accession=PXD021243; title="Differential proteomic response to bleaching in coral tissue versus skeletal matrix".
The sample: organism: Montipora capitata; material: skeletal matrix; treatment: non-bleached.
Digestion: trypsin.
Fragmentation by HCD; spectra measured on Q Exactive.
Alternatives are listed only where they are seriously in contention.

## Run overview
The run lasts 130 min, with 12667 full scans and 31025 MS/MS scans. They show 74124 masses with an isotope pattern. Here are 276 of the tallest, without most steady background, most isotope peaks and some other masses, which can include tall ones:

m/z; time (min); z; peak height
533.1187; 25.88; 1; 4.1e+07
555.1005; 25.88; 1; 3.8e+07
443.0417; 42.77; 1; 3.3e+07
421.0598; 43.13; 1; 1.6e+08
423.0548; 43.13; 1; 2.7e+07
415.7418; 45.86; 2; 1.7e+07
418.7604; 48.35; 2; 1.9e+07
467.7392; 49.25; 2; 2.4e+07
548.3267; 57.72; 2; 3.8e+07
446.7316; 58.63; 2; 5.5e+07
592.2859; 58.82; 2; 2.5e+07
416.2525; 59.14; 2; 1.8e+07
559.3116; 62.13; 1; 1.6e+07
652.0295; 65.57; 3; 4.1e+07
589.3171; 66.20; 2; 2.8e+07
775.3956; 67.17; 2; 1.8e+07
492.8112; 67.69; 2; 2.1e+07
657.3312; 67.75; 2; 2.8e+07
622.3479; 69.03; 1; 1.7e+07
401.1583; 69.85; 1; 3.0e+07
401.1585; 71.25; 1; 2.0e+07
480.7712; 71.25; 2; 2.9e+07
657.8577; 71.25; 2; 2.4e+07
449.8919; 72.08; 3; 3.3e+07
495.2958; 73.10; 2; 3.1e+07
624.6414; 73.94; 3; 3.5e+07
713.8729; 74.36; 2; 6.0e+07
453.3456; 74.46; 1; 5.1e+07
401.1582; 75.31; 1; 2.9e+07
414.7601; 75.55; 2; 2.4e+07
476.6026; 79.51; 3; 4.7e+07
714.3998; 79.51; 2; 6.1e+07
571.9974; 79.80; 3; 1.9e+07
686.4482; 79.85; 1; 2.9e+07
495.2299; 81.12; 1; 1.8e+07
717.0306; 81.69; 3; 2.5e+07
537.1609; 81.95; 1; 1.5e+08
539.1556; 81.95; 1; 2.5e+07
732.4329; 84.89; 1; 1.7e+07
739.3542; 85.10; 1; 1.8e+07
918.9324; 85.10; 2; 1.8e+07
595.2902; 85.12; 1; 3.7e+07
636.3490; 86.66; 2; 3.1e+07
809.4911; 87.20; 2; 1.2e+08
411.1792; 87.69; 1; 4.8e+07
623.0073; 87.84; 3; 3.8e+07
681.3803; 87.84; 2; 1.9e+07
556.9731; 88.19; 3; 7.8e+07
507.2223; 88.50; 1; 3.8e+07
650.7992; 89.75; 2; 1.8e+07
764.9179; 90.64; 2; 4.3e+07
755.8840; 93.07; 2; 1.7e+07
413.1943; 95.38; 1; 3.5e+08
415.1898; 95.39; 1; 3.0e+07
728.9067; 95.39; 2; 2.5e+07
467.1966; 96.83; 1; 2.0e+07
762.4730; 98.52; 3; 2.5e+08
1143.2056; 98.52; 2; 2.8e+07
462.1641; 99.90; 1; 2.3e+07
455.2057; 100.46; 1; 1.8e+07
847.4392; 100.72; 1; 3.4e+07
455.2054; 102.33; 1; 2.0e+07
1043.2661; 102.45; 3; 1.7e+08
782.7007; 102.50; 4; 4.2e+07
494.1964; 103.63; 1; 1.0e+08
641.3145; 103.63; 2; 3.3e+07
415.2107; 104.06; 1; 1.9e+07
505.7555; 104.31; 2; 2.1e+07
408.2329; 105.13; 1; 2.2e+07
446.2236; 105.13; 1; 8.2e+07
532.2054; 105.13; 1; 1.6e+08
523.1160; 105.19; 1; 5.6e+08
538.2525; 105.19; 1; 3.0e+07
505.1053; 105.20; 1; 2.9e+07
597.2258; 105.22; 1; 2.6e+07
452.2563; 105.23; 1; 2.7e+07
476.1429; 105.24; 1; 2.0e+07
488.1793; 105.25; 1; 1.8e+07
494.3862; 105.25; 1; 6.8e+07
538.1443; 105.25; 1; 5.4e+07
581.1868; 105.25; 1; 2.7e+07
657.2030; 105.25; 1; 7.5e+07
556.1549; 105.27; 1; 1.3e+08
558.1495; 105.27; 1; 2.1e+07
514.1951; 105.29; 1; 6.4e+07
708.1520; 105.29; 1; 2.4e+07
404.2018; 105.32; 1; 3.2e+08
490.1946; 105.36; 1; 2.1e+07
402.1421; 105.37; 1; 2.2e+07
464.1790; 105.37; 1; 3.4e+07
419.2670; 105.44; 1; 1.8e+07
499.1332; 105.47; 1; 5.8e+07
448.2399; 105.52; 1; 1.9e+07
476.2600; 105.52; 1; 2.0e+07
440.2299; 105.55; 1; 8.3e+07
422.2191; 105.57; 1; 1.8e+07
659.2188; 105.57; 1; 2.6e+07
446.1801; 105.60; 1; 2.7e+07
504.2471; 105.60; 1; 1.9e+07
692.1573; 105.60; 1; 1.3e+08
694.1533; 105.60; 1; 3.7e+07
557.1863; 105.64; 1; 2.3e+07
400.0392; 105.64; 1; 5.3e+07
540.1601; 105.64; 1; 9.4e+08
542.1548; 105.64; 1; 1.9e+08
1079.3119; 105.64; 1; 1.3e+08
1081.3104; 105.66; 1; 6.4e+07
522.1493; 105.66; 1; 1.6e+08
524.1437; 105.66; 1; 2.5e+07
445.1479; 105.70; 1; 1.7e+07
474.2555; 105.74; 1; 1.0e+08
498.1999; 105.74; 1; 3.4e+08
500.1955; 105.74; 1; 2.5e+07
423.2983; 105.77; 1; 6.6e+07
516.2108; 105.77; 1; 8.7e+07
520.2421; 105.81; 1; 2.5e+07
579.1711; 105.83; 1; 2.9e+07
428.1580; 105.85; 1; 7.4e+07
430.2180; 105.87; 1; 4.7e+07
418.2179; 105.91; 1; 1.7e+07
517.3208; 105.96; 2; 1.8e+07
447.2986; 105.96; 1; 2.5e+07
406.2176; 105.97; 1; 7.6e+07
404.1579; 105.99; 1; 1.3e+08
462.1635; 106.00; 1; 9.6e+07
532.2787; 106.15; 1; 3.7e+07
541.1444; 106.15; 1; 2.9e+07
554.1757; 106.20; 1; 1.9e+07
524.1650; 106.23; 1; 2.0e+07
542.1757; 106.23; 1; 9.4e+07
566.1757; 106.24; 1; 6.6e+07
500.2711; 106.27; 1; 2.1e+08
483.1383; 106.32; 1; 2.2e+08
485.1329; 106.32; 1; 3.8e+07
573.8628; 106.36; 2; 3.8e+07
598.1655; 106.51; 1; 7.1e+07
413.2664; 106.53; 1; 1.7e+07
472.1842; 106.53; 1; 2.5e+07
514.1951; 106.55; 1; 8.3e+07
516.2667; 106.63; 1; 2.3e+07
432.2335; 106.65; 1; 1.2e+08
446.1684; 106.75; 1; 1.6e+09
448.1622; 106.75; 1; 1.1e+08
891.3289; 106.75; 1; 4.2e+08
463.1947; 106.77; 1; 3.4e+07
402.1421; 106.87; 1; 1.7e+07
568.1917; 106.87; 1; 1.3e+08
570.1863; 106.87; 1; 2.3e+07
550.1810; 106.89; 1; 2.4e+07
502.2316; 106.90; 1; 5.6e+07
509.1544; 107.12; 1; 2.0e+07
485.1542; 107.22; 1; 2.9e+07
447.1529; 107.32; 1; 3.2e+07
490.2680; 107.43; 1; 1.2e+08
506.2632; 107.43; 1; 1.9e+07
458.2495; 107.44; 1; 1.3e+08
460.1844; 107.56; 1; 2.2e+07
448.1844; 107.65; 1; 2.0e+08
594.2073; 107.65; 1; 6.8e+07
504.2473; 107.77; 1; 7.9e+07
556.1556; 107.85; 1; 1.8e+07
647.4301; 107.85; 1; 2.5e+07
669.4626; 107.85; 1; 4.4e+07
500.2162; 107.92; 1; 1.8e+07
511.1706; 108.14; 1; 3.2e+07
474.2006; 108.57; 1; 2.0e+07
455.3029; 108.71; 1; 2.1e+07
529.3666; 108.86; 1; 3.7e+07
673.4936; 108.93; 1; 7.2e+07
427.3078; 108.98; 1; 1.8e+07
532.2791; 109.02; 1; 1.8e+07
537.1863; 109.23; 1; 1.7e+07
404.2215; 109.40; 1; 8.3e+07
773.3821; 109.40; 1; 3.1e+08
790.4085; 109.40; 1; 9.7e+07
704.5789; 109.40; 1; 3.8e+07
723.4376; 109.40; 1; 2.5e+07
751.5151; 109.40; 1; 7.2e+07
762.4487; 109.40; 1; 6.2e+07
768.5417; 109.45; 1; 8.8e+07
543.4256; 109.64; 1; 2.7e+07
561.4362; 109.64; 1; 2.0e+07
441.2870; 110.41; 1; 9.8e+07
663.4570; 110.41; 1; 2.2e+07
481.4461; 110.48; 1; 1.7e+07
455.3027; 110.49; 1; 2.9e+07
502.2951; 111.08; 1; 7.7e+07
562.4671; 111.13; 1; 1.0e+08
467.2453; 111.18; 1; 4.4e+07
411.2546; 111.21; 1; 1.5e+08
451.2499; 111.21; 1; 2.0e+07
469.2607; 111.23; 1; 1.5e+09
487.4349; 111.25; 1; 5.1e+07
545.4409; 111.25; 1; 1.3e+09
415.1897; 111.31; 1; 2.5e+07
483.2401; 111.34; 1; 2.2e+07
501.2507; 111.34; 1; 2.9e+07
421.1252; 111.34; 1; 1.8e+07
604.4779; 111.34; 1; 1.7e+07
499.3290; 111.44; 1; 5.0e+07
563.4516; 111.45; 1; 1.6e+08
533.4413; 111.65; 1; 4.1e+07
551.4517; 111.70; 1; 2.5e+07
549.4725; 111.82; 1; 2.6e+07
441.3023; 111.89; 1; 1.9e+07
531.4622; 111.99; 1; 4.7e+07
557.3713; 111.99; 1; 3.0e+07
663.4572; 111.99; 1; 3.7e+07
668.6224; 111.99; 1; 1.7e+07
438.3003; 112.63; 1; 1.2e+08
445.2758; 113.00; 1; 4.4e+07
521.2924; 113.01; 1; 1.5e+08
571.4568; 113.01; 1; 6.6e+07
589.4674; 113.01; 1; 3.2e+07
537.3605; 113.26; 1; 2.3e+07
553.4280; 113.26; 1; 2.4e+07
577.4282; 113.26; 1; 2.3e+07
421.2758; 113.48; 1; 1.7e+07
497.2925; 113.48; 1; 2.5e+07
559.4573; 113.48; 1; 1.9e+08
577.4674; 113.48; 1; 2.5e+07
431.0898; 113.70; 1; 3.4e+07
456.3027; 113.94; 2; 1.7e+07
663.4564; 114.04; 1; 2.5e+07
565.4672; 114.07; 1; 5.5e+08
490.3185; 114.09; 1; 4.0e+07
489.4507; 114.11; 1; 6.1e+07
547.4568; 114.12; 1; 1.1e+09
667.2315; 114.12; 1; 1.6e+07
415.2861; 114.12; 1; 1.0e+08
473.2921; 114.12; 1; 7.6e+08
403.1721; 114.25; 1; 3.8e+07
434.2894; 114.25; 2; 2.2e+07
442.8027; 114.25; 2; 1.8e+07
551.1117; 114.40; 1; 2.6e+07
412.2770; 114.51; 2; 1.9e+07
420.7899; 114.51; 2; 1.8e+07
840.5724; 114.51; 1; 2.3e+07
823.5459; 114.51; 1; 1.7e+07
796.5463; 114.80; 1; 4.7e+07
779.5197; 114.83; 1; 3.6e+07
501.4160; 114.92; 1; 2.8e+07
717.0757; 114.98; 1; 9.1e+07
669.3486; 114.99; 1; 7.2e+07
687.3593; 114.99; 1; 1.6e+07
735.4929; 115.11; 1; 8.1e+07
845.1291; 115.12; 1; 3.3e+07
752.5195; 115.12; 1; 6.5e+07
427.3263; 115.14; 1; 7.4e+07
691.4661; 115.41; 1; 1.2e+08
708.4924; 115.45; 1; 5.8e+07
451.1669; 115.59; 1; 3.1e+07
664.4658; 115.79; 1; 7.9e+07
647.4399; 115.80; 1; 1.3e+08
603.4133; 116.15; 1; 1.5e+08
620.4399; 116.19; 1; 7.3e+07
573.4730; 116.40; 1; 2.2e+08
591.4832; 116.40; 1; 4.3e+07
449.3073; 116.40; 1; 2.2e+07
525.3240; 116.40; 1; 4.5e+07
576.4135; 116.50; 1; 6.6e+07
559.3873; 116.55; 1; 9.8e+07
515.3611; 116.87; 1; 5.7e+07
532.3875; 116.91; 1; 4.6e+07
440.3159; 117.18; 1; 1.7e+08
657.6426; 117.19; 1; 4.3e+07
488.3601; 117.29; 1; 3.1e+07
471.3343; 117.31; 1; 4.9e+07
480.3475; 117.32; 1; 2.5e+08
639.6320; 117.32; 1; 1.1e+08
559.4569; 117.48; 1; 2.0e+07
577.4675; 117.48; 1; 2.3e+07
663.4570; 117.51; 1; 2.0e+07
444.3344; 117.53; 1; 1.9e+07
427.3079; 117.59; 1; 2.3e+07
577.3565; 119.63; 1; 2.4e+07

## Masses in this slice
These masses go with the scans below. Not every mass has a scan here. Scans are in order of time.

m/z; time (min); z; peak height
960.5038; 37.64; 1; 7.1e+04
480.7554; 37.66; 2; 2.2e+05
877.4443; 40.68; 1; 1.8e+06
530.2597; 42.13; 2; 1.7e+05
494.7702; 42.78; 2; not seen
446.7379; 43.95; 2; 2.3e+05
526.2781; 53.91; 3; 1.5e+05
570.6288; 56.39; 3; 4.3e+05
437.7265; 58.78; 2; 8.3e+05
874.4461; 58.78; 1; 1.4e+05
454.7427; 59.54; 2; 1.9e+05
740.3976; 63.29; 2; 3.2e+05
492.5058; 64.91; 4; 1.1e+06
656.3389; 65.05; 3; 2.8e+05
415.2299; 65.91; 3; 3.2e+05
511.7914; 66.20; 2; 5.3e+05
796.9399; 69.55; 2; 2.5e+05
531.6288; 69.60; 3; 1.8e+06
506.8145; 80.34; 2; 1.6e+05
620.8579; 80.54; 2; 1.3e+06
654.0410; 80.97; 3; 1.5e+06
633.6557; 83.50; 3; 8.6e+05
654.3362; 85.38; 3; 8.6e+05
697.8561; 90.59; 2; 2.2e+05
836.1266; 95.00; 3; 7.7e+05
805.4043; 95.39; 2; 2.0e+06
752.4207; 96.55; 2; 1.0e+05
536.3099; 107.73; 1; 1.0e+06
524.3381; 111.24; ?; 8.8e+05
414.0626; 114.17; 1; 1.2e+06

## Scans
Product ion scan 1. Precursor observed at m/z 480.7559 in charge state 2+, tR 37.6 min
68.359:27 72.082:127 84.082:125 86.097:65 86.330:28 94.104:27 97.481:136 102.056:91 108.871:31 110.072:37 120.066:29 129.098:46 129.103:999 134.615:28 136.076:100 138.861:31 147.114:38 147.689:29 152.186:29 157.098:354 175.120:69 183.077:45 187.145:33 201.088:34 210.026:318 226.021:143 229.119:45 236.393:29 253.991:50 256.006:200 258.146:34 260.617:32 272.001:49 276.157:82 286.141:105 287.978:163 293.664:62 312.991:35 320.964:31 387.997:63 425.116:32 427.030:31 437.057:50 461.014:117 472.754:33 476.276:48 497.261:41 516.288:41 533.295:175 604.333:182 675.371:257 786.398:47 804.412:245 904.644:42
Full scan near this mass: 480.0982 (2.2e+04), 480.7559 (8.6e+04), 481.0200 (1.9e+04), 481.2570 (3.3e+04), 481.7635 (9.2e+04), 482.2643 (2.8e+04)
Putative peptide: GVEAAGTVEK (confidence 99%)
Marked peaks:
| m/z | ion |
|---|---|
| 147.114 | y1 |
| 276.157 | y2 |
| 476.276 | y4 |
| 533.295 | y5 |
| 604.333 | y6 |
| 675.371 | y7 |
| 804.412 | y8 |
| 157.098 | b2 |
| 286.141 | b3 |
| 293.664 | y6-H2O^2 |
| 786.398 | y8-H2O |
| 129.103 | a2 |
| 258.146 | a3 |
| 183.077 | internal-EA-H2O |
| 201.088 | internal-EA |
| 229.119 | internal-VE |
| 72.082 | imm(V) |
| 84.082 | imm(K-NH3) |
| 102.056 | imm(E) |

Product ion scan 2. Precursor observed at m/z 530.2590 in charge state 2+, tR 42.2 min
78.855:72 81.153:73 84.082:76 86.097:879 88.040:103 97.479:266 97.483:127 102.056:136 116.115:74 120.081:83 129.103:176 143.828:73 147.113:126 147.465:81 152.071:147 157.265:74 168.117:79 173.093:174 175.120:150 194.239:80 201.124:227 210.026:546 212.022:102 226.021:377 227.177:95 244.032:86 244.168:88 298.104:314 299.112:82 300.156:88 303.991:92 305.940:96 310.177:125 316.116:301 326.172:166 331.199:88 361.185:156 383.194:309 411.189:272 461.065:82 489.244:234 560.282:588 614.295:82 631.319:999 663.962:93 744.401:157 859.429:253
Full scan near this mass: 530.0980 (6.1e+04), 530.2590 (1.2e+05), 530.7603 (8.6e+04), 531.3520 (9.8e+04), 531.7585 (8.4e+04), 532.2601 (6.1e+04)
Putative peptide: EADIAAQADR (confidence 99%)
Marked peaks:
| m/z | ion |
|---|---|
| 175.120 | y1 |
| 361.185 | y3 |
| 489.244 | y4 |
| 560.282 | y5 |
| 631.319 | y6 |
| 744.401 | y7 |
| 859.429 | y8 |
| 316.116 | b3 |
| 614.295 | y6-NH3 |
| 298.104 | b3-H2O |
| 411.189 | b4-H2O |
| 102.056 | a1 |
| 173.093 | a2 |
| 300.156 | internal-ADI |
| 86.097 | imm(L/I) |
| 88.040 | imm(D) |

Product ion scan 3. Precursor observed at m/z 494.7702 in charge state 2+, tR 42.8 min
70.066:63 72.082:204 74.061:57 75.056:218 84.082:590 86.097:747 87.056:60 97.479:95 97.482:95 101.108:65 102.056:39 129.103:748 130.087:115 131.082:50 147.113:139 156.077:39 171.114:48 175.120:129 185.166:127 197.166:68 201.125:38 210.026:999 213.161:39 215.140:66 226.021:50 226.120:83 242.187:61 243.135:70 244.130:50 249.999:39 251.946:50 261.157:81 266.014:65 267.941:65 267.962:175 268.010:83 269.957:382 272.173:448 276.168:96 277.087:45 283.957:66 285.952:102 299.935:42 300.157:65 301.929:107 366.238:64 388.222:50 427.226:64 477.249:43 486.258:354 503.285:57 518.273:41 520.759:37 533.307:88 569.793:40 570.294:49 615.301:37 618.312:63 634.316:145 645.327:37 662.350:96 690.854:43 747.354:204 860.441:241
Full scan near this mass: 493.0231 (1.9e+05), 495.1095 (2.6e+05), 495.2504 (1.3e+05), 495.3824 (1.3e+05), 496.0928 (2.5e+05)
Putative peptide: KIEDLENK (confidence 99%)
Marked peaks:
| m/z | ion |
|---|---|
| 147.113 | y1 |
| 261.157 | y2 |
| 503.285 | y4 |
| 618.312 | y5 |
| 747.354 | y6 |
| 860.441 | y7 |
| 242.187 | b2 |
| 486.258 | b4 |
| 129.103 | y1-H2O |
| 130.087 | y1-NH3 |
| 244.130 | y2-NH3 |
| 101.108 | a1 |
| 84.082 | imm(K-NH3) |
| 86.097 | imm(L/I) |
| 87.056 | imm(N) |
| 102.056 | imm(E) |

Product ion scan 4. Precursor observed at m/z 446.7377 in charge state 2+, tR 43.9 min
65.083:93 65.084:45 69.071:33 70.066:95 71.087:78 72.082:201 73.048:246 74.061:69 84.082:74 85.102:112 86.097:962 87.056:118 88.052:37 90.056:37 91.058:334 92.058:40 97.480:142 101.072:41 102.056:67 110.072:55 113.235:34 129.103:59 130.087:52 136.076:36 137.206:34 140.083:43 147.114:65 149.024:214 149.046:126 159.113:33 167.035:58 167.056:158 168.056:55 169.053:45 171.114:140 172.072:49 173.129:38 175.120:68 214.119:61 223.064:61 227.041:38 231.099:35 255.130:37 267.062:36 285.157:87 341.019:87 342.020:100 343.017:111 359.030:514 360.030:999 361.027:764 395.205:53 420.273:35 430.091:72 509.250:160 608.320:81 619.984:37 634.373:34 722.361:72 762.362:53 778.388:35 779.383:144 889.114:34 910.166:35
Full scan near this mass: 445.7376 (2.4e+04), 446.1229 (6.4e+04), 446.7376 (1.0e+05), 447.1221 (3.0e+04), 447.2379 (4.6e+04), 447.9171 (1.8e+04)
Putative peptide: IGNVNYGR (confidence 90%)
Marked peaks:
| m/z | ion |
|---|---|
| 175.120 | y1 |
| 395.205 | y3 |
| 509.250 | y4 |
| 255.130 | y4^2 |
| 608.320 | y5 |
| 722.361 | y6 |
| 779.383 | y7 |
| 171.114 | b2 |
| 285.157 | b3 |
| 762.362 | y7-NH3 |
| 72.082 | imm(V) |
| 86.097 | imm(L/I) |
| 87.056 | imm(N) |
| 136.076 | imm(Y) |

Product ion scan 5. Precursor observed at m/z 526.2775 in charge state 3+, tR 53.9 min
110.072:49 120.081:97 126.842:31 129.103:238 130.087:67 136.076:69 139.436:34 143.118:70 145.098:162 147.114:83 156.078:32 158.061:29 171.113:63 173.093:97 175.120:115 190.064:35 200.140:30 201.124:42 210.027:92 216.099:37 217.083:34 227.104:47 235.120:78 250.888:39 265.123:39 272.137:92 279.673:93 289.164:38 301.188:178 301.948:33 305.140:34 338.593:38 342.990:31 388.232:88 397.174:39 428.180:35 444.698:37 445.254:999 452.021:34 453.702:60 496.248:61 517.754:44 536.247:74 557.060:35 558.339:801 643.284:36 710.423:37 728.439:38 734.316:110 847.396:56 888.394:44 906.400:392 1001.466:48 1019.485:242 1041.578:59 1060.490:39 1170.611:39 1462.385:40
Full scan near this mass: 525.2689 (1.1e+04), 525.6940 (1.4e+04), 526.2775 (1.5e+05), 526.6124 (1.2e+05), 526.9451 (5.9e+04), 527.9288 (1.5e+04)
Putative peptide: TAPHEPTDGIIGVNR (confidence 99%)
Marked peaks:
| m/z | ion |
|---|---|
| 175.120 | y1 |
| 289.164 | y2 |
| 388.232 | y3 |
| 445.254 | y4 |
| 558.339 | y5 |
| 279.673 | y5^2 |
| 728.439 | y7 |
| 1041.578 | y10 |
| 1170.611 | y11 |
| 173.093 | b2 |
| 536.247 | b5 |
| 906.400 | b9 |
| 453.702 | b9^2 |
| 1019.485 | b10 |
| 272.137 | y2-NH3 |
| 888.394 | b9-H2O |
| 444.698 | b9-H2O^2 |
| 1001.466 | b10-H2O |
| 145.098 | a2 |
| 143.118 | internal-GI-CO |
| 171.113 | internal-GI |
| 217.083 | internal-TD |
| 227.104 | internal-EP |
| 235.120 | internal-PH |
| 110.072 | imm(H) |

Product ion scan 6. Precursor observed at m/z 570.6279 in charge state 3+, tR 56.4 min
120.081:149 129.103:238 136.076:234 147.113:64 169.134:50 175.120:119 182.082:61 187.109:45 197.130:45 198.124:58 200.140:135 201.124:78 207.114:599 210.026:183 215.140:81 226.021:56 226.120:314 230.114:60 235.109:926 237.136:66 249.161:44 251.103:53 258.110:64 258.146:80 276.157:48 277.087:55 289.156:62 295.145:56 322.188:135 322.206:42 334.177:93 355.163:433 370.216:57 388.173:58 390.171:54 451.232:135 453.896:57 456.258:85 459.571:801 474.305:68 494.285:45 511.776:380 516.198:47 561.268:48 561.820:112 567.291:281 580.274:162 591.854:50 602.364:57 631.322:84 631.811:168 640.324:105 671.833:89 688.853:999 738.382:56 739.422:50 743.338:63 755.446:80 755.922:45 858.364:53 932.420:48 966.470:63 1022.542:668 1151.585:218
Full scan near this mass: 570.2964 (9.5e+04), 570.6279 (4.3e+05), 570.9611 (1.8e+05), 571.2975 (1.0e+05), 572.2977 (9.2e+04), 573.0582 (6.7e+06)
Putative peptide: SFVPQEPGEHQISVR (confidence 99%)
Marked peaks:
| m/z | ion |
|---|---|
| 175.120 | y1 |
| 474.305 | y4 |
| 602.364 | y5 |
| 739.422 | y6 |
| 370.216 | y6^2 |
| 1022.542 | y9 |
| 511.776 | y9^2 |
| 1151.585 | y10 |
| 640.324 | y11^2 |
| 688.853 | y12^2 |
| 459.571 | y12^3 |
| 738.382 | y13^2 |
| 235.109 | b2 |
| 334.177 | b3 |
| 567.291 | y10-H2O^2 |
| 631.322 | y11-H2O^2 |
| 631.811 | y11-NH3^2 |
| 207.114 | a2 |
| 169.134 | internal-VP-CO |
| 187.109 | internal-SV |
| 197.130 | internal-VP |
| 198.124 | internal-PQ-CO |
| 201.124 | internal-IS |
| 226.120 | internal-PQ |
| 230.114 | internal-QE-CO |
| 258.110 | internal-QE |
| 355.163 | internal-PQE |
| 120.081 | imm(F) |

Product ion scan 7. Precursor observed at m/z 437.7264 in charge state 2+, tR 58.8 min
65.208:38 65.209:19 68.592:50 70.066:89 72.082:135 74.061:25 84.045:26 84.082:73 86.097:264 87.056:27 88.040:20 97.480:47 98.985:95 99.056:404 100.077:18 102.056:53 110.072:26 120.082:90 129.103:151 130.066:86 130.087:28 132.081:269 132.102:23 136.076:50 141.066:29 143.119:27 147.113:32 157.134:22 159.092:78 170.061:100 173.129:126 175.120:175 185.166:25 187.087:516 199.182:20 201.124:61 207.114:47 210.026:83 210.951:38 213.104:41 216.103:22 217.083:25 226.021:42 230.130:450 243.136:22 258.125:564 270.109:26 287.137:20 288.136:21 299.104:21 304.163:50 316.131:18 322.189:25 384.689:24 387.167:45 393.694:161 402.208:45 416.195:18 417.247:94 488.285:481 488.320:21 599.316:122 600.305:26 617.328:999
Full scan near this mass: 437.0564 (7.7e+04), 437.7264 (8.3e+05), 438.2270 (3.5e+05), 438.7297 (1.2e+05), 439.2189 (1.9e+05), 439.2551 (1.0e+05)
Putative peptide: AWEALER (confidence 99%)
Marked peaks:
| m/z | ion |
|---|---|
| 175.120 | y1 |
| 304.163 | y2 |
| 417.247 | y3 |
| 488.285 | y4 |
| 617.328 | y5 |
| 402.208 | y6^2 |
| 258.125 | b2 |
| 387.167 | b3 |
| 287.137 | y2-NH3 |
| 599.316 | y5-H2O |
| 600.305 | y5-NH3 |
| 393.694 | y6-NH3^2 |
| 230.130 | a2 |
| 243.136 | internal-LE |
| 288.136 | internal-WE-CO |
| 316.131 | internal-WE |
| 84.045 | imm(E-H2O) |
| 86.097 | imm(L/I) |
| 102.056 | imm(E) |
| 159.092 | imm(W) |

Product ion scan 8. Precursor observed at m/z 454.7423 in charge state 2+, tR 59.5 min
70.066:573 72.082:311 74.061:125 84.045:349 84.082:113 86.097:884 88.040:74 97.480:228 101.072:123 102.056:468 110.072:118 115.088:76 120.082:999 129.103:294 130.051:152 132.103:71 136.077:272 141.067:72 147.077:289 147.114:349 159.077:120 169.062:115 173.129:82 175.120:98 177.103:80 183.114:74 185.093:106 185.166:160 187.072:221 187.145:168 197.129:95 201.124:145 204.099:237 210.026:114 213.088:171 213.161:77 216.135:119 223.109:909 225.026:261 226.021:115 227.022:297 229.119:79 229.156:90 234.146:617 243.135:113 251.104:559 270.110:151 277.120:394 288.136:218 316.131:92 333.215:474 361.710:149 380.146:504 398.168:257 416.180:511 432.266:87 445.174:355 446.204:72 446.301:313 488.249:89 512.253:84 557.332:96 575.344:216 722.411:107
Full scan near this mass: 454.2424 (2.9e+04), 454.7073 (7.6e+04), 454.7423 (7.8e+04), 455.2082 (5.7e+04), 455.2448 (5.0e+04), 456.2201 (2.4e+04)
Putative peptide: EGFEIVSK (confidence 99%)
Marked peaks:
| m/z | ion |
|---|---|
| 147.114 | y1 |
| 234.146 | y2 |
| 333.215 | y3 |
| 446.301 | y4 |
| 575.344 | y5 |
| 722.411 | y6 |
| 361.710 | y6^2 |
| 187.072 | b2 |
| 129.103 | y1-H2O |
| 216.135 | y2-H2O |
| 557.332 | y5-H2O |
| 169.062 | b2-H2O |
| 316.131 | b3-H2O |
| 445.174 | b4-H2O |
| 102.056 | a1 |
| 159.077 | a2 |
| 72.082 | imm(V) |
| 84.045 | imm(E-H2O) |
| 84.082 | imm(K-NH3) |
| 86.097 | imm(L/I) |
| 120.082 | imm(F) |

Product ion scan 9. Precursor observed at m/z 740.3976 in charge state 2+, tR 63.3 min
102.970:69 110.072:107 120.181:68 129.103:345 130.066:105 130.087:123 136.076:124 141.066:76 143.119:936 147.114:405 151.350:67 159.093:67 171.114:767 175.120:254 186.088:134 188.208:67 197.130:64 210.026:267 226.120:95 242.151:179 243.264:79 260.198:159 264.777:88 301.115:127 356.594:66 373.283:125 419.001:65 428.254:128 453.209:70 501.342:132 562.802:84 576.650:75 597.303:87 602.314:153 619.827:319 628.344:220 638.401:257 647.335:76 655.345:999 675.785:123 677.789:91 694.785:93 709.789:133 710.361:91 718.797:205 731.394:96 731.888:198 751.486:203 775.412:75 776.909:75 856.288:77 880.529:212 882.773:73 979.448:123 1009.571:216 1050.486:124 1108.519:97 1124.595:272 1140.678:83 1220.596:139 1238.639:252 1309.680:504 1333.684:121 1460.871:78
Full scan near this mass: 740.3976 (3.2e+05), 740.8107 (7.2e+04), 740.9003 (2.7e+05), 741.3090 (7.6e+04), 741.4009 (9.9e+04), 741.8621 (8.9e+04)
Putative peptide: AVANDEELHQLLK (confidence 99%)
Marked peaks:
| m/z | ion |
|---|---|
| 147.114 | y1 |
| 260.198 | y2 |
| 373.283 | y3 |
| 501.342 | y4 |
| 638.401 | y5 |
| 751.486 | y6 |
| 880.529 | y7 |
| 1009.571 | y8 |
| 1124.595 | y9 |
| 562.802 | y9^2 |
| 1238.639 | y10 |
| 619.827 | y10^2 |
| 1309.680 | y11 |
| 655.345 | y11^2 |
| 171.114 | b2 |
| 242.151 | b3 |
| 979.448 | b9 |
| 1220.596 | b11 |
| 1333.684 | b12 |
| 129.103 | y1-H2O |
| 130.087 | y1-NH3 |
| 453.209 | b5-H2O |
| 143.119 | a2 |
| 731.394 | p-H2O^2 |
| 731.888 | p-NH3^2 |
| 186.088 | internal-AN |
| 301.115 | internal-AND |
| 110.072 | imm(H) |

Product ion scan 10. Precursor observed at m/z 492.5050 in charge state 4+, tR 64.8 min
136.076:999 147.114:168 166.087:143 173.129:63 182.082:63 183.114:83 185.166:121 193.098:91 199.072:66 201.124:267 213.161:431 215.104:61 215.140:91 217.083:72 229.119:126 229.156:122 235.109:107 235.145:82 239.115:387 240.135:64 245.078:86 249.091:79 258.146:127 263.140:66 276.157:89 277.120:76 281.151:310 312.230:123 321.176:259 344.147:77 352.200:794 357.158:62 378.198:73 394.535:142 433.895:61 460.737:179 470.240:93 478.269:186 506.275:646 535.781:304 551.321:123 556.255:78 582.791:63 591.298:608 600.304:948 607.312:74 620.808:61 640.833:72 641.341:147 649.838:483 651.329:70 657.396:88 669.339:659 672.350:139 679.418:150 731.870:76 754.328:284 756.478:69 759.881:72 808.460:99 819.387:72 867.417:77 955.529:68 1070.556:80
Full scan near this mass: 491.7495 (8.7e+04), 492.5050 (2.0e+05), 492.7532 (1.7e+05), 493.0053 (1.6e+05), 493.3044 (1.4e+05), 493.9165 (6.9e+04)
Putative peptide: THLPGYVEDFEKFKEK (confidence 99%)
Marked peaks:
| m/z | ion |
|---|---|
| 147.114 | y1 |
| 276.157 | y2 |
| 551.321 | y4 |
| 679.418 | y5 |
| 808.460 | y6 |
| 955.529 | y7 |
| 478.269 | y7^2 |
| 1070.556 | y8 |
| 535.781 | y8^2 |
| 600.304 | y9^2 |
| 649.838 | y10^2 |
| 759.881 | y12^2 |
| 239.115 | b2 |
| 352.200 | b3 |
| 506.275 | b5 |
| 669.339 | b6 |
| 258.146 | y2-H2O |
| 591.298 | y9-H2O^2 |
| 640.833 | y10-H2O^2 |
| 651.329 | b6-H2O |
| 641.341 | a6 |
| 201.124 | internal-VE-CO |
| 217.083 | internal-ED-CO |
| 229.119 | internal-VE |
| 235.145 | internal-YV-CO |
| 245.078 | internal-ED |
| 263.140 | internal-YV |
| 277.120 | internal-FE |
| 344.147 | internal-VED |
| 136.076 | imm(Y) |

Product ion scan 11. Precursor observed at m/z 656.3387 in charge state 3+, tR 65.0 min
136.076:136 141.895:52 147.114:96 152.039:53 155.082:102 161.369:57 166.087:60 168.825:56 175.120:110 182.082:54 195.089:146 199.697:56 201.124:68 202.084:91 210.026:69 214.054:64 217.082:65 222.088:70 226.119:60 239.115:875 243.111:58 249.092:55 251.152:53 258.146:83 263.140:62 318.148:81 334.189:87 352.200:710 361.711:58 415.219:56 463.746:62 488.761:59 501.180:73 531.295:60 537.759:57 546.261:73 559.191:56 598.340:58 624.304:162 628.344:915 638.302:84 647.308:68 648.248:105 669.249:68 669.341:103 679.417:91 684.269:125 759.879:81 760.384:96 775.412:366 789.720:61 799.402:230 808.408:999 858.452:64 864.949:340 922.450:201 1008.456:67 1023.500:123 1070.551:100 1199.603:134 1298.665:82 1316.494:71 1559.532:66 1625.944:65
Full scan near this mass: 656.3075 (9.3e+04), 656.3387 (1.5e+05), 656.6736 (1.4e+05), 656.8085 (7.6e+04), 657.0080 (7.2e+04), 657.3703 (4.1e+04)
The same neutral mass as scan 10, in a different charge state and at about the same time. Recurring here: scan 10's b2, b3, b6, y1, y5, y8 and y12^2.
Putative peptide: THLPGYVEDFEKFKEK (confidence 99%)
Marked peaks:
| m/z | ion |
|---|---|
| 147.114 | y1 |
| 679.417 | y5 |
| 1070.551 | y8 |
| 1199.603 | y9 |
| 1298.665 | y10 |
| 759.879 | y12^2 |
| 808.408 | y13^2 |
| 864.949 | y14^2 |
| 239.115 | b2 |
| 352.200 | b3 |
| 669.341 | b6 |
| 258.146 | y2-H2O |
| 799.402 | y13-H2O^2 |
| 334.189 | b3-H2O |
| 155.082 | internal-PG |
| 251.152 | internal-HL |
| 263.140 | internal-YV |
| 318.148 | internal-PGY |
| 546.261 | internal-PGYVE |
| 136.076 | imm(Y) |
| 760.384 | y12^2+i |

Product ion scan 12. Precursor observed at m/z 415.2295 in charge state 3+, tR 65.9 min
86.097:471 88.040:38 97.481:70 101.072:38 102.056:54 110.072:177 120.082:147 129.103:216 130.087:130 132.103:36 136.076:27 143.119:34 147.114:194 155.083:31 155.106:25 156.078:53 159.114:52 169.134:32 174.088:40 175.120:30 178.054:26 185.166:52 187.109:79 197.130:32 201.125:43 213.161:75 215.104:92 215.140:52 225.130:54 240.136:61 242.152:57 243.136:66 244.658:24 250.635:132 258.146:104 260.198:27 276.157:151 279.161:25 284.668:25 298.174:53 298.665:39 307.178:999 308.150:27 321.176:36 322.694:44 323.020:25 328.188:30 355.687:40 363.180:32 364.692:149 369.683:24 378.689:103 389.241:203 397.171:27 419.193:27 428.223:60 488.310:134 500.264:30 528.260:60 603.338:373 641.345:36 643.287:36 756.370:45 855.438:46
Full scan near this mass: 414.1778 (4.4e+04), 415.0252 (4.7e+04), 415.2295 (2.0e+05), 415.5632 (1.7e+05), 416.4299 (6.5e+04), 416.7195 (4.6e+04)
Putative peptide: HKDFLDVLEK (confidence 99%)
Marked peaks:
| m/z | ion |
|---|---|
| 147.114 | y1 |
| 276.157 | y2 |
| 389.241 | y3 |
| 488.310 | y4 |
| 244.658 | y4^2 |
| 603.338 | y5 |
| 528.260 | b4 |
| 641.345 | b5 |
| 321.176 | b5^2 |
| 756.370 | b6 |
| 378.689 | b6^2 |
| 855.438 | b7 |
| 428.223 | b7^2 |
| 129.103 | y1-H2O |
| 130.087 | y1-NH3 |
| 258.146 | y2-H2O |
| 363.180 | b3-H2O |
| 369.683 | b6-H2O^2 |
| 500.264 | a4 |
| 185.166 | internal-VL-CO |
| 187.109 | internal-DV-CO |
| 213.161 | internal-VL |
| 215.104 | internal-DV |
| 215.140 | internal-LE-CO |
| 243.136 | internal-LE |
| 328.188 | internal-LDV |
| 86.097 | imm(L/I) |
| 88.040 | imm(D) |
| 102.056 | imm(E) |
| 110.072 | imm(H) |
| 120.082 | imm(F) |

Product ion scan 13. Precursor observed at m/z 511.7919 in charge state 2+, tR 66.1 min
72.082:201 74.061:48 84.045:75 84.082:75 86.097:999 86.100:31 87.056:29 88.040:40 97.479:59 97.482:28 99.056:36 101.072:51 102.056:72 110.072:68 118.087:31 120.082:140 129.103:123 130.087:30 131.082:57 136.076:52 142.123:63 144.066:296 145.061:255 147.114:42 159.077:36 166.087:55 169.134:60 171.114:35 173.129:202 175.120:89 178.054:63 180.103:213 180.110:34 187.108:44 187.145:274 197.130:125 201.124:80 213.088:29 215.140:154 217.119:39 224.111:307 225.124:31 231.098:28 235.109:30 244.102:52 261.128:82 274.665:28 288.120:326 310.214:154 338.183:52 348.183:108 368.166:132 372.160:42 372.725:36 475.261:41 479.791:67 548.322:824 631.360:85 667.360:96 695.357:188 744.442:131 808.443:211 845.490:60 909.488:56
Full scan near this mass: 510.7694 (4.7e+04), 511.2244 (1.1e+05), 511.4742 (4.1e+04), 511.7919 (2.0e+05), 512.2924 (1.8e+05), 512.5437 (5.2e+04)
Putative peptide: TLLM[+15.9949]LPYR (confidence 95%)
Marked peaks:
| m/z | ion |
|---|---|
| 175.120 | y1 |
| 338.183 | y2 |
| 548.322 | y4 |
| 274.665 | y4^2 |
| 695.357 | y5 |
| 348.183 | y5^2 |
| 808.443 | y6 |
| 215.140 | b2 |
| 475.261 | b4 |
| 631.360 | y5-CH4SO |
| 744.442 | y6-CH4SO |
| 197.130 | b2-H2O |
| 310.214 | b3-H2O |
| 74.061 | a1 |
| 187.145 | a2 |
| 479.791 | p-CH4SO^2 |
| 261.128 | internal-LM[+15.9949] |
| 86.097 | imm(L/I) |
| 136.076 | imm(Y) |

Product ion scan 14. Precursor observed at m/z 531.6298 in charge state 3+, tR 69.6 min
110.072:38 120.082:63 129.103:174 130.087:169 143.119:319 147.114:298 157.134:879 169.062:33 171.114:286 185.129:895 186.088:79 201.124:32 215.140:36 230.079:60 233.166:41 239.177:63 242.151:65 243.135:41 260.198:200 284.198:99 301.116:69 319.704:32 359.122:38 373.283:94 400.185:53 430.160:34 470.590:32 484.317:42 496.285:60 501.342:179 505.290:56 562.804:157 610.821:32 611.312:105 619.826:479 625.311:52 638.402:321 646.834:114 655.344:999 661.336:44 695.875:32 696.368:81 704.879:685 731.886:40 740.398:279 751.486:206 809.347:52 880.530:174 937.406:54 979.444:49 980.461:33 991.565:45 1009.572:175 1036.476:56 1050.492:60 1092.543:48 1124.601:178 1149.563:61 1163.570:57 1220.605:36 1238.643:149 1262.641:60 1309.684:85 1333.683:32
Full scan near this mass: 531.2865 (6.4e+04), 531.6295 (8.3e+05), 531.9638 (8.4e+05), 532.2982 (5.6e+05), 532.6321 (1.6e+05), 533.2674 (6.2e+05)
Relative to scan 9, the neutral mass is about 113.09 Da heavier. The peaks in common include that scan's y7, y8, y9, y9^2, y10, y10^2, y11 and y11^2. Moved by the same mass: that scan's b2 to 284.198 (b3 here), b9 to 1092.543 (b10 here), b11 to 1333.683 (b12 here).
Putative peptide: LAVANDEELHQLLK (confidence 99%)
Marked peaks:
| m/z | ion |
|---|---|
| 147.114 | y1 |
| 260.198 | y2 |
| 373.283 | y3 |
| 501.342 | y4 |
| 638.402 | y5 |
| 319.704 | y5^2 |
| 751.486 | y6 |
| 880.530 | y7 |
| 1009.572 | y8 |
| 505.290 | y8^2 |
| 1124.601 | y9 |
| 562.804 | y9^2 |
| 1238.643 | y10 |
| 619.826 | y10^2 |
| 1309.684 | y11 |
| 655.344 | y11^2 |
| 704.879 | y12^2 |
| 740.398 | y13^2 |
| 185.129 | b2 |
| 284.198 | b3 |
| 1092.543 | b10 |
| 1220.605 | b11 |
| 1333.683 | b12 |
| 129.103 | y1-H2O |
| 130.087 | y1-NH3 |
| 484.317 | y4-NH3 |
| 991.565 | y8-H2O |
| 496.285 | y8-H2O^2 |
| 610.821 | y10-H2O^2 |
| 611.312 | y10-NH3^2 |
| 646.834 | y11-NH3^2 |
| 695.875 | y12-H2O^2 |
| 696.368 | y12-NH3^2 |
| 731.886 | y13-NH3^2 |
| 157.134 | a2 |
| 143.119 | internal-AV-CO |
| 171.114 | internal-AV |
| 186.088 | internal-AN |
| 215.140 | internal-EL-CO |
| 230.079 | internal-ND |
| 242.151 | internal-QL |
| 243.135 | internal-EL |
| 301.116 | internal-AND |
| 359.122 | internal-NDE |
| 400.185 | internal-VAND |
| 430.160 | internal-ANDE |
| 110.072 | imm(H) |

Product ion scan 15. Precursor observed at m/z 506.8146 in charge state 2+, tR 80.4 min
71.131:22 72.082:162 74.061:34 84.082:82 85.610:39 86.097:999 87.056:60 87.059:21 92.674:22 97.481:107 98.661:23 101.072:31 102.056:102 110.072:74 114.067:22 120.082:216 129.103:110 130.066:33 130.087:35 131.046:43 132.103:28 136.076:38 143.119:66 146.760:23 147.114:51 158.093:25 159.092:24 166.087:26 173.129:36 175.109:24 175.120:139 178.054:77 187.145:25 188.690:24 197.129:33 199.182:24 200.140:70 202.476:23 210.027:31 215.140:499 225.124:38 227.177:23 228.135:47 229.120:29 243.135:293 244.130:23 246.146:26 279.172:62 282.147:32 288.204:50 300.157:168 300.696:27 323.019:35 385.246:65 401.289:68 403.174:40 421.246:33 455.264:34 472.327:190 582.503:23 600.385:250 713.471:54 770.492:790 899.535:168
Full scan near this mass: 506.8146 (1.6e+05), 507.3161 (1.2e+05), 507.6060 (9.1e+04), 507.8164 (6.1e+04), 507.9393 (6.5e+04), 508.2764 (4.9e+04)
Putative peptide: LEGLQALLR (confidence 50%); or IEGLQALLR (confidence 50%)
Mass alone cannot separate the I and L versions.
Marked peaks, taking the likeliest candidate:
| m/z | ion |
|---|---|
| 175.120 | y1 |
| 288.204 | y2 |
| 401.289 | y3 |
| 472.327 | y4 |
| 600.385 | y5 |
| 300.696 | y5^2 |
| 713.471 | y6 |
| 770.492 | y7 |
| 899.535 | y8 |
| 243.135 | b2 |
| 300.157 | b3 |
| 158.093 | y1-NH3 |
| 225.124 | b2-H2O |
| 282.147 | b3-H2O |
| 215.140 | a2 |
| 199.182 | internal-LL-CO |
| 227.177 | internal-LL |
| 86.097 | imm(L/I) |
| 101.072 | imm(Q) |
| 102.056 | imm(E) |

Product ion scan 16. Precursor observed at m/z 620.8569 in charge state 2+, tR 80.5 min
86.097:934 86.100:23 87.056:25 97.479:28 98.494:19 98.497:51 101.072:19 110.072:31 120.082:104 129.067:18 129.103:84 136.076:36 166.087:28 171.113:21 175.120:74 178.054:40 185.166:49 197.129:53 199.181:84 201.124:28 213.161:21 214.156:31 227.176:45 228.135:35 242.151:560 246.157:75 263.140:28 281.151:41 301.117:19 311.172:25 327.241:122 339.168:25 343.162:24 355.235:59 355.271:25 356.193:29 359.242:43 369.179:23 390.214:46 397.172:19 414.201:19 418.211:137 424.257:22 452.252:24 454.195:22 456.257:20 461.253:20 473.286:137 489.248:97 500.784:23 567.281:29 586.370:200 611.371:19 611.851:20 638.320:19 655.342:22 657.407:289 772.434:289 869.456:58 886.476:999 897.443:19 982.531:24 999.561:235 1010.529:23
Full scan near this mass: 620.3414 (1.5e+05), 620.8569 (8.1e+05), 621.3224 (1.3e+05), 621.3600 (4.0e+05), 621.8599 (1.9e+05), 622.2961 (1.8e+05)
Putative peptide: AGLLNDALNLAR (confidence 99%)
Marked peaks:
| m/z | ion |
|---|---|
| 175.120 | y1 |
| 246.157 | y2 |
| 359.242 | y3 |
| 473.286 | y4 |
| 586.370 | y5 |
| 657.407 | y6 |
| 772.434 | y7 |
| 886.476 | y8 |
| 999.561 | y9 |
| 129.067 | b2 |
| 242.151 | b3 |
| 355.235 | b4 |
| 655.342 | b7 |
| 456.257 | y4-NH3 |
| 869.456 | y8-NH3 |
| 982.531 | y9-NH3 |
| 452.252 | b5-NH3 |
| 567.281 | b6-NH3 |
| 638.320 | b7-NH3 |
| 101.072 | a2 |
| 214.156 | a3 |
| 327.241 | a4 |
| 611.851 | p-H2O^2 |
| 171.113 | internal-GL |
| 199.181 | internal-LL-CO |
| 227.176 | internal-LL |
| 228.135 | internal-LN |
| 301.117 | internal-NDA |
| 343.162 | internal-LND |
| 414.201 | internal-LNDA |
| 86.097 | imm(L/I) |
| 87.056 | imm(N) |

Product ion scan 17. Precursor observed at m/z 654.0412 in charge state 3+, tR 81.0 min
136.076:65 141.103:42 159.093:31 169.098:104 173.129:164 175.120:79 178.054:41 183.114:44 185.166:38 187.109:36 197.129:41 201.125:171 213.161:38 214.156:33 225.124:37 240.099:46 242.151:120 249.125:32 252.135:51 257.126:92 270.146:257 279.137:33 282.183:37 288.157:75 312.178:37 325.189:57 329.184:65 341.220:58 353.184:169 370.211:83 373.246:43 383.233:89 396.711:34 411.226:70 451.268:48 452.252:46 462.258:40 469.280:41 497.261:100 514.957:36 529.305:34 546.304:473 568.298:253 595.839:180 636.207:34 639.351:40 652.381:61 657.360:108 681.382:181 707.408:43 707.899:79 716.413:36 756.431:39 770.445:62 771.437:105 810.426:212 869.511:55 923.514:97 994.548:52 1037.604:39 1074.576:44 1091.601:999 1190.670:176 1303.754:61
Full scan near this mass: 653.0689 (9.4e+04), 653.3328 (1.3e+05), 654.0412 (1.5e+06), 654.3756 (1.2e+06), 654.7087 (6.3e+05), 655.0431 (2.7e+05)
Putative peptide: ISSIQQIVPALELANAHR (confidence 99%)
Marked peaks:
| m/z | ion |
|---|---|
| 175.120 | y1 |
| 312.178 | y2 |
| 497.261 | y4 |
| 568.298 | y5 |
| 681.382 | y6 |
| 810.426 | y7 |
| 923.514 | y8 |
| 462.258 | y8^2 |
| 994.548 | y9 |
| 1091.601 | y10 |
| 546.304 | y10^2 |
| 1190.670 | y11 |
| 595.839 | y11^2 |
| 1303.754 | y12 |
| 652.381 | y12^2 |
| 716.413 | y13^2 |
| 201.125 | b2 |
| 288.157 | b3 |
| 529.305 | b5 |
| 657.360 | b6 |
| 770.445 | b7 |
| 869.511 | b8 |
| 1037.604 | b10 |
| 396.711 | y7-H2O^2 |
| 1074.576 | y10-NH3 |
| 707.408 | y13-H2O^2 |
| 707.899 | y13-NH3^2 |
| 771.437 | y14-H2O^2 |
| 183.114 | b2-H2O |
| 270.146 | b3-H2O |
| 383.233 | b4-H2O |
| 639.351 | b6-H2O |
| 173.129 | a2 |
| 141.103 | internal-PA-CO |
| 169.098 | internal-PA |
| 185.166 | internal-IV-CO |
| 197.129 | internal-VP |
| 213.161 | internal-IV |
| 214.156 | internal-IQ-CO |
| 242.151 | internal-IQ |
| 257.126 | internal-QQ |
| 282.183 | internal-PAL |
| 329.184 | internal-SIQ |
| 341.220 | internal-QIV |
| 370.211 | internal-IQQ |
| 411.226 | internal-PALE |
| 469.280 | internal-QQIV |

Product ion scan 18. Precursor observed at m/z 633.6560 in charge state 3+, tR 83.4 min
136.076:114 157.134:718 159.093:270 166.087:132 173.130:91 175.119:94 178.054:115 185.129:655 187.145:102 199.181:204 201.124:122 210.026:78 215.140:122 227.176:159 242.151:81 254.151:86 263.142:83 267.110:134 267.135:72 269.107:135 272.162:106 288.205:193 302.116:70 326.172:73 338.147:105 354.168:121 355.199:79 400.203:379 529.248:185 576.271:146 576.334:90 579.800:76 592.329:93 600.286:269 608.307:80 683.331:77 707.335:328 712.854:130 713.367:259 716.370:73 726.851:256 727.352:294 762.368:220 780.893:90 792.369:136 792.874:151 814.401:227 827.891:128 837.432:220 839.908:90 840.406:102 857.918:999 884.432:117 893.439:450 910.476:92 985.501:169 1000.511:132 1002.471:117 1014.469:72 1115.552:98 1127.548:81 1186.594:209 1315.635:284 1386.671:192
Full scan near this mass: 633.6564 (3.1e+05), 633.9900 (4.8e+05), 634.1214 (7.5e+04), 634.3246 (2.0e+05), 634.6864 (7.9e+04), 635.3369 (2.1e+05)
Putative peptide: IASTIGRDEGWLAEHML (confidence 99%)
Marked peaks:
| m/z | ion |
|---|---|
| 263.142 | y2 |
| 400.203 | y3 |
| 529.248 | y4 |
| 600.286 | y5 |
| 713.367 | y6 |
| 707.335 | y12^2 |
| 814.401 | y14^2 |
| 857.918 | y15^2 |
| 893.439 | y16^2 |
| 185.129 | b2 |
| 272.162 | b3 |
| 1000.511 | b10 |
| 1186.594 | b11 |
| 884.432 | b16^2 |
| 254.151 | b3-H2O |
| 355.199 | b4-H2O |
| 157.134 | a2 |
| 187.145 | internal-TI-CO |
| 215.140 | internal-TI |
| 267.110 | internal-EH |
| 269.107 | internal-HM |
| 338.147 | internal-AEH |
| 159.093 | imm(W) |

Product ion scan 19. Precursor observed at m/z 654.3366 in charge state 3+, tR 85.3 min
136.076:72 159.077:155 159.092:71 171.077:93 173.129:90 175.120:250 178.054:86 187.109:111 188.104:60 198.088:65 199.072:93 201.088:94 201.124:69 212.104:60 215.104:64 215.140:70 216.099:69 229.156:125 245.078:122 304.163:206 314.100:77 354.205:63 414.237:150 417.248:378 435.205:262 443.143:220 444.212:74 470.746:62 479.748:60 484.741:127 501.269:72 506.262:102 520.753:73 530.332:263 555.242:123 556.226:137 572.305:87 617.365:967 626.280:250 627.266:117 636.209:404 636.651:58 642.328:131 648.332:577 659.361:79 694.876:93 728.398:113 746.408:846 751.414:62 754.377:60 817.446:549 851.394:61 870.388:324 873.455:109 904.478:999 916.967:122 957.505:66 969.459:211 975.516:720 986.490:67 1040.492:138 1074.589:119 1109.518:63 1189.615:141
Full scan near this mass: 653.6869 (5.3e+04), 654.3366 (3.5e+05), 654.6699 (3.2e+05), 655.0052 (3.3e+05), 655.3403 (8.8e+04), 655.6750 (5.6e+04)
Putative peptide: QSDELAKDVASAESLLER (confidence 99%)
Marked peaks:
| m/z | ion |
|---|---|
| 175.120 | y1 |
| 304.163 | y2 |
| 417.248 | y3 |
| 530.332 | y4 |
| 617.365 | y5 |
| 746.408 | y6 |
| 817.446 | y7 |
| 904.478 | y8 |
| 975.516 | y9 |
| 1074.589 | y10 |
| 1189.615 | y11 |
| 659.361 | y12^2 |
| 694.876 | y13^2 |
| 751.414 | y14^2 |
| 873.455 | y16^2 |
| 916.967 | y17^2 |
| 216.099 | b2 |
| 444.212 | b8^2 |
| 986.490 | b9 |
| 728.398 | y6-H2O |
| 957.505 | y9-H2O |
| 479.748 | y9-NH3^2 |
| 198.088 | b2-H2O |
| 199.072 | b2-NH3 |
| 314.100 | b3-NH3 |
| 443.143 | b4-NH3 |
| 555.242 | b5-H2O |
| 556.226 | b5-NH3 |
| 626.280 | b6-H2O |
| 627.266 | b6-NH3 |
| 754.377 | b7-H2O |
| 870.388 | b8-NH3 |
| 435.205 | b8-H2O^2 |
| 969.459 | b9-NH3 |
| 484.741 | b9-H2O^2 |
| 1040.492 | b10-NH3 |
| 520.753 | b10-NH3^2 |
| 188.104 | a2 |
| 648.332 | p-H2O^3 |
| 159.077 | internal-AS |
| 173.129 | internal-SL-CO |
| 187.109 | internal-DV-CO |
| 201.088 | internal-AE |
| 201.124 | internal-SL |
| 215.104 | internal-DV |
| 245.078 | internal-DE |
| 414.237 | internal-AKDV |

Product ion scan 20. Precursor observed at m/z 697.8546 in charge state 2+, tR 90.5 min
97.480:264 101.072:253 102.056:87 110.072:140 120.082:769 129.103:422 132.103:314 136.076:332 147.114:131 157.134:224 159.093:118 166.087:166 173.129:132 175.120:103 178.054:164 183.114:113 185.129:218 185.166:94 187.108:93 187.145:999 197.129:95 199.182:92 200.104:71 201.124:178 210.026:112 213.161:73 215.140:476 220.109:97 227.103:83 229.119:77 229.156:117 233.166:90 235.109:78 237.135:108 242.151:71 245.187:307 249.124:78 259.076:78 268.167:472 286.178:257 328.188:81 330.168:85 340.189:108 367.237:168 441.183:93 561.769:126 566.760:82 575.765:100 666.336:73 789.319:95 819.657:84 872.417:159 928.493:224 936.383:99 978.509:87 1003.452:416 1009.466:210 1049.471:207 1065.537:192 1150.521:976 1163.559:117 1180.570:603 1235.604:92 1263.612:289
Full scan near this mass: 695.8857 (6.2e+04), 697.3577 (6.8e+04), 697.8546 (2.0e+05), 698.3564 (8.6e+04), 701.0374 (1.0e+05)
Putative peptide: TLDSWRDEFLI (confidence 99%)
Marked peaks:
| m/z | ion |
|---|---|
| 132.103 | y1 |
| 245.187 | y2 |
| 978.509 | y7 |
| 1065.537 | y8 |
| 1180.570 | y9 |
| 215.140 | b2 |
| 330.168 | b3 |
| 1003.452 | b8 |
| 1150.521 | b9 |
| 575.765 | b9^2 |
| 1263.612 | b10 |
| 197.129 | b2-H2O |
| 566.760 | b9-H2O^2 |
| 187.145 | a2 |
| 1235.604 | a10 |
| 201.124 | internal-LD-CO |
| 229.119 | internal-LD |
| 102.056 | imm(E) |
| 120.082 | imm(F) |
| 159.093 | imm(W) |

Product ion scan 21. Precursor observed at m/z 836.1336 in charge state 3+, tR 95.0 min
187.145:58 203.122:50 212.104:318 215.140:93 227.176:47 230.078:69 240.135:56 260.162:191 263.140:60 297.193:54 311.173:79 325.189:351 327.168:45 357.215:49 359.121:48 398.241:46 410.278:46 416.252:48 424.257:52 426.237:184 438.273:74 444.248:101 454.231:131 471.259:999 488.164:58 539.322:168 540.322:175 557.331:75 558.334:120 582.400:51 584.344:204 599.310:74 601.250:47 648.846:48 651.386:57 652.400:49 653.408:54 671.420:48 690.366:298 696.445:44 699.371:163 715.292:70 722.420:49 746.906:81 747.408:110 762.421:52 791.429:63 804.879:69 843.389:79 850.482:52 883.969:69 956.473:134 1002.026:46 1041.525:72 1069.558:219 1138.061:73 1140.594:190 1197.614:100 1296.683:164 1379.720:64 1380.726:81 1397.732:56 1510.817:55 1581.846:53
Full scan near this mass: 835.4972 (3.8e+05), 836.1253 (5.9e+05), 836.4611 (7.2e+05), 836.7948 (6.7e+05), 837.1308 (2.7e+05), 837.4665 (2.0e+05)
Putative peptide: NDEELNKLLAGVTIAQGGVLPNIQ (confidence 90%)
Marked peaks:
| m/z | ion |
|---|---|
| 260.162 | y2 |
| 471.259 | y4 |
| 584.344 | y5 |
| 230.078 | b2 |
| 359.121 | b3 |
| 488.164 | b4 |
| 601.250 | b5 |
| 715.292 | b6 |
| 843.389 | b7 |
| 956.473 | b8 |
| 1069.558 | b9 |
| 1140.594 | b10 |
| 1197.614 | b11 |
| 599.310 | b11^2 |
| 1296.683 | b12 |
| 648.846 | b12^2 |
| 1397.732 | b13 |
| 699.371 | b13^2 |
| 1510.817 | b14 |
| 1581.846 | b15 |
| 791.429 | b15^2 |
| 883.969 | b17^2 |
| 454.231 | y4-NH3 |
| 1379.720 | b13-H2O |
| 690.366 | b13-H2O^2 |
| 746.906 | b14-H2O^2 |
| 187.145 | internal-TI-CO |
| 212.104 | internal-PN |
| 215.140 | internal-TI |
| 227.176 | internal-LL |
| 325.189 | internal-LPN |
| 424.257 | internal-VLPN |
| 438.273 | internal-LPNI |
| 747.408 | b14-H2O^2+i |
| 1380.726 | b13-H2O+i |

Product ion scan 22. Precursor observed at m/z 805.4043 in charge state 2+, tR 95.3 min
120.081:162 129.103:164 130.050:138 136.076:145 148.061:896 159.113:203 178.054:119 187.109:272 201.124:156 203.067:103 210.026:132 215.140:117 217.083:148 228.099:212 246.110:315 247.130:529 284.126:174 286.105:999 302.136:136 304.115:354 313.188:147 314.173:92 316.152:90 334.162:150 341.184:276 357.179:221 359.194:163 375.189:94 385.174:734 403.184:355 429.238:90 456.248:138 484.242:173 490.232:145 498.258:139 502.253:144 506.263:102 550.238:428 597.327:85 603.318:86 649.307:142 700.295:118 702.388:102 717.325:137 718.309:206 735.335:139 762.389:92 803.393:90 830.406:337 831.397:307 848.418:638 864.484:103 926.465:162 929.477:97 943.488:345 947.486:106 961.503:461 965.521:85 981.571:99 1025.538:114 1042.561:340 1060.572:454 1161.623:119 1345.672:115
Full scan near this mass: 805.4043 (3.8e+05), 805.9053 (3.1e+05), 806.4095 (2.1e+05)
Putative peptide: SGTIFDNILVTDSVE (confidence 99%)
Marked peaks:
| m/z | ion |
|---|---|
| 148.061 | y1 |
| 247.130 | y2 |
| 334.162 | y3 |
| 550.238 | y5 |
| 649.307 | y6 |
| 762.389 | y7 |
| 246.110 | b3 |
| 359.194 | b4 |
| 506.263 | b5 |
| 735.335 | b7 |
| 848.418 | b8 |
| 961.503 | b9 |
| 1060.572 | b10 |
| 1161.623 | b11 |
| 130.050 | y1-H2O |
| 316.152 | y3-H2O |
| 228.099 | b3-H2O |
| 341.184 | b4-H2O |
| 717.325 | b7-H2O |
| 718.309 | b7-NH3 |
| 830.406 | b8-H2O |
| 831.397 | b8-NH3 |
| 943.488 | b9-H2O |
| 1042.561 | b10-H2O |
| 1345.672 | b13-H2O |
| 159.113 | internal-SV-CO |
| 187.109 | internal-SV |
| 201.124 | internal-VT |
| 203.067 | internal-DS |
| 215.140 | internal-TI |
| 217.083 | internal-TD |
| 284.126 | internal-DSV-H2O |
| 286.105 | internal-TDS-H2O |
| 302.136 | internal-DSV |
| 304.115 | internal-TDS |
| 403.184 | internal-VTDS |
| 429.238 | internal-LVTD |
| 456.248 | internal-DNIL |
| 490.232 | internal-IFDN |
| 120.081 | imm(F) |

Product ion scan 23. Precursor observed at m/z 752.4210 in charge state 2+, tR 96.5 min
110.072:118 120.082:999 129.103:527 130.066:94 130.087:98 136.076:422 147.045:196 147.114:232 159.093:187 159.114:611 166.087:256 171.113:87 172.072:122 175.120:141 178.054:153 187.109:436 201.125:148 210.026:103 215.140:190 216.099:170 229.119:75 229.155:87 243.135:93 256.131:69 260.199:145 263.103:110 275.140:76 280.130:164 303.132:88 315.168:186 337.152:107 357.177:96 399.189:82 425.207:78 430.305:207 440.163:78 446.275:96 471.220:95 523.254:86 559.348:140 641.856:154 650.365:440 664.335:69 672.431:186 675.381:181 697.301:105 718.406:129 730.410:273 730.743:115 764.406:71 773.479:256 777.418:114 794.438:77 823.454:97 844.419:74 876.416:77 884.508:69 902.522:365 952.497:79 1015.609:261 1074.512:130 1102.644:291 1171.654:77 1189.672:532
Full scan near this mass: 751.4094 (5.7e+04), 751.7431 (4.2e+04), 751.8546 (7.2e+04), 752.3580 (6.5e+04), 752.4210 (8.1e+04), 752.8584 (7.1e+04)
Putative peptide: SVQSSLETLEGLLK (confidence 99%)
Marked peaks:
| m/z | ion |
|---|---|
| 147.114 | y1 |
| 260.199 | y2 |
| 430.305 | y4 |
| 559.348 | y5 |
| 672.431 | y6 |
| 773.479 | y7 |
| 902.522 | y8 |
| 1015.609 | y9 |
| 1102.644 | y10 |
| 1189.672 | y11 |
| 187.109 | b2 |
| 315.168 | b3 |
| 129.103 | y1-H2O |
| 130.087 | y1-NH3 |
| 884.508 | y8-H2O |
| 1171.654 | y11-H2O |
| 650.365 | y12-H2O^2 |
| 471.220 | b5-H2O |
| 159.114 | a2 |
| 171.113 | internal-GL |
| 201.125 | internal-SL |
| 215.140 | internal-TL |
| 216.099 | internal-QS |
| 243.135 | internal-LE |
| 303.132 | internal-QSS |

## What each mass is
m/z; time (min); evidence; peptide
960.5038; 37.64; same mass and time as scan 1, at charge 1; GVEAAGTVEK
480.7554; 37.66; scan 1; GVEAAGTVEK
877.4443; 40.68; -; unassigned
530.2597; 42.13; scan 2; EADIAAQADR
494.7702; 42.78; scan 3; KIEDLENK
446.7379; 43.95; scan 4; IGNVNYGR
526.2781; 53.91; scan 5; TAPHEPTDGIIGVNR
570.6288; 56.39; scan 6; SFVPQEPGEHQISVR
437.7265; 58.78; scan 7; AWEALER
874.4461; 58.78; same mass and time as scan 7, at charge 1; AWEALER
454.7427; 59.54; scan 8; EGFEIVSK
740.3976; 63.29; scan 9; AVANDEELHQLLK
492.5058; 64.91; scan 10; THLPGYVEDFEKFKEK
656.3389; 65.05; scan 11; THLPGYVEDFEKFKEK
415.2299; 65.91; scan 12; HKDFLDVLEK
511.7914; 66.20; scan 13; TLLM[+15.9949]LPYR
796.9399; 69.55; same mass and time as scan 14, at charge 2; LAVANDEELHQLLK
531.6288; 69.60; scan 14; LAVANDEELHQLLK
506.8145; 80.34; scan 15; LEGLQALLR (I or L uncertain)
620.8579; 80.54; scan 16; AGLLNDALNLAR
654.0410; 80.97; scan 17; ISSIQQIVPALELANAHR
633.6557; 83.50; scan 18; IASTIGRDEGWLAEHML
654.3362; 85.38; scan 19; QSDELAKDVASAESLLER
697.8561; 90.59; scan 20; TLDSWRDEFLI
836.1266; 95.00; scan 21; NDEELNKLLAGVTIAQGGVLPNIQ
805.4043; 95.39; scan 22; SGTIFDNILVTDSVE
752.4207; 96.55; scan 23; SVQSSLETLEGLLK
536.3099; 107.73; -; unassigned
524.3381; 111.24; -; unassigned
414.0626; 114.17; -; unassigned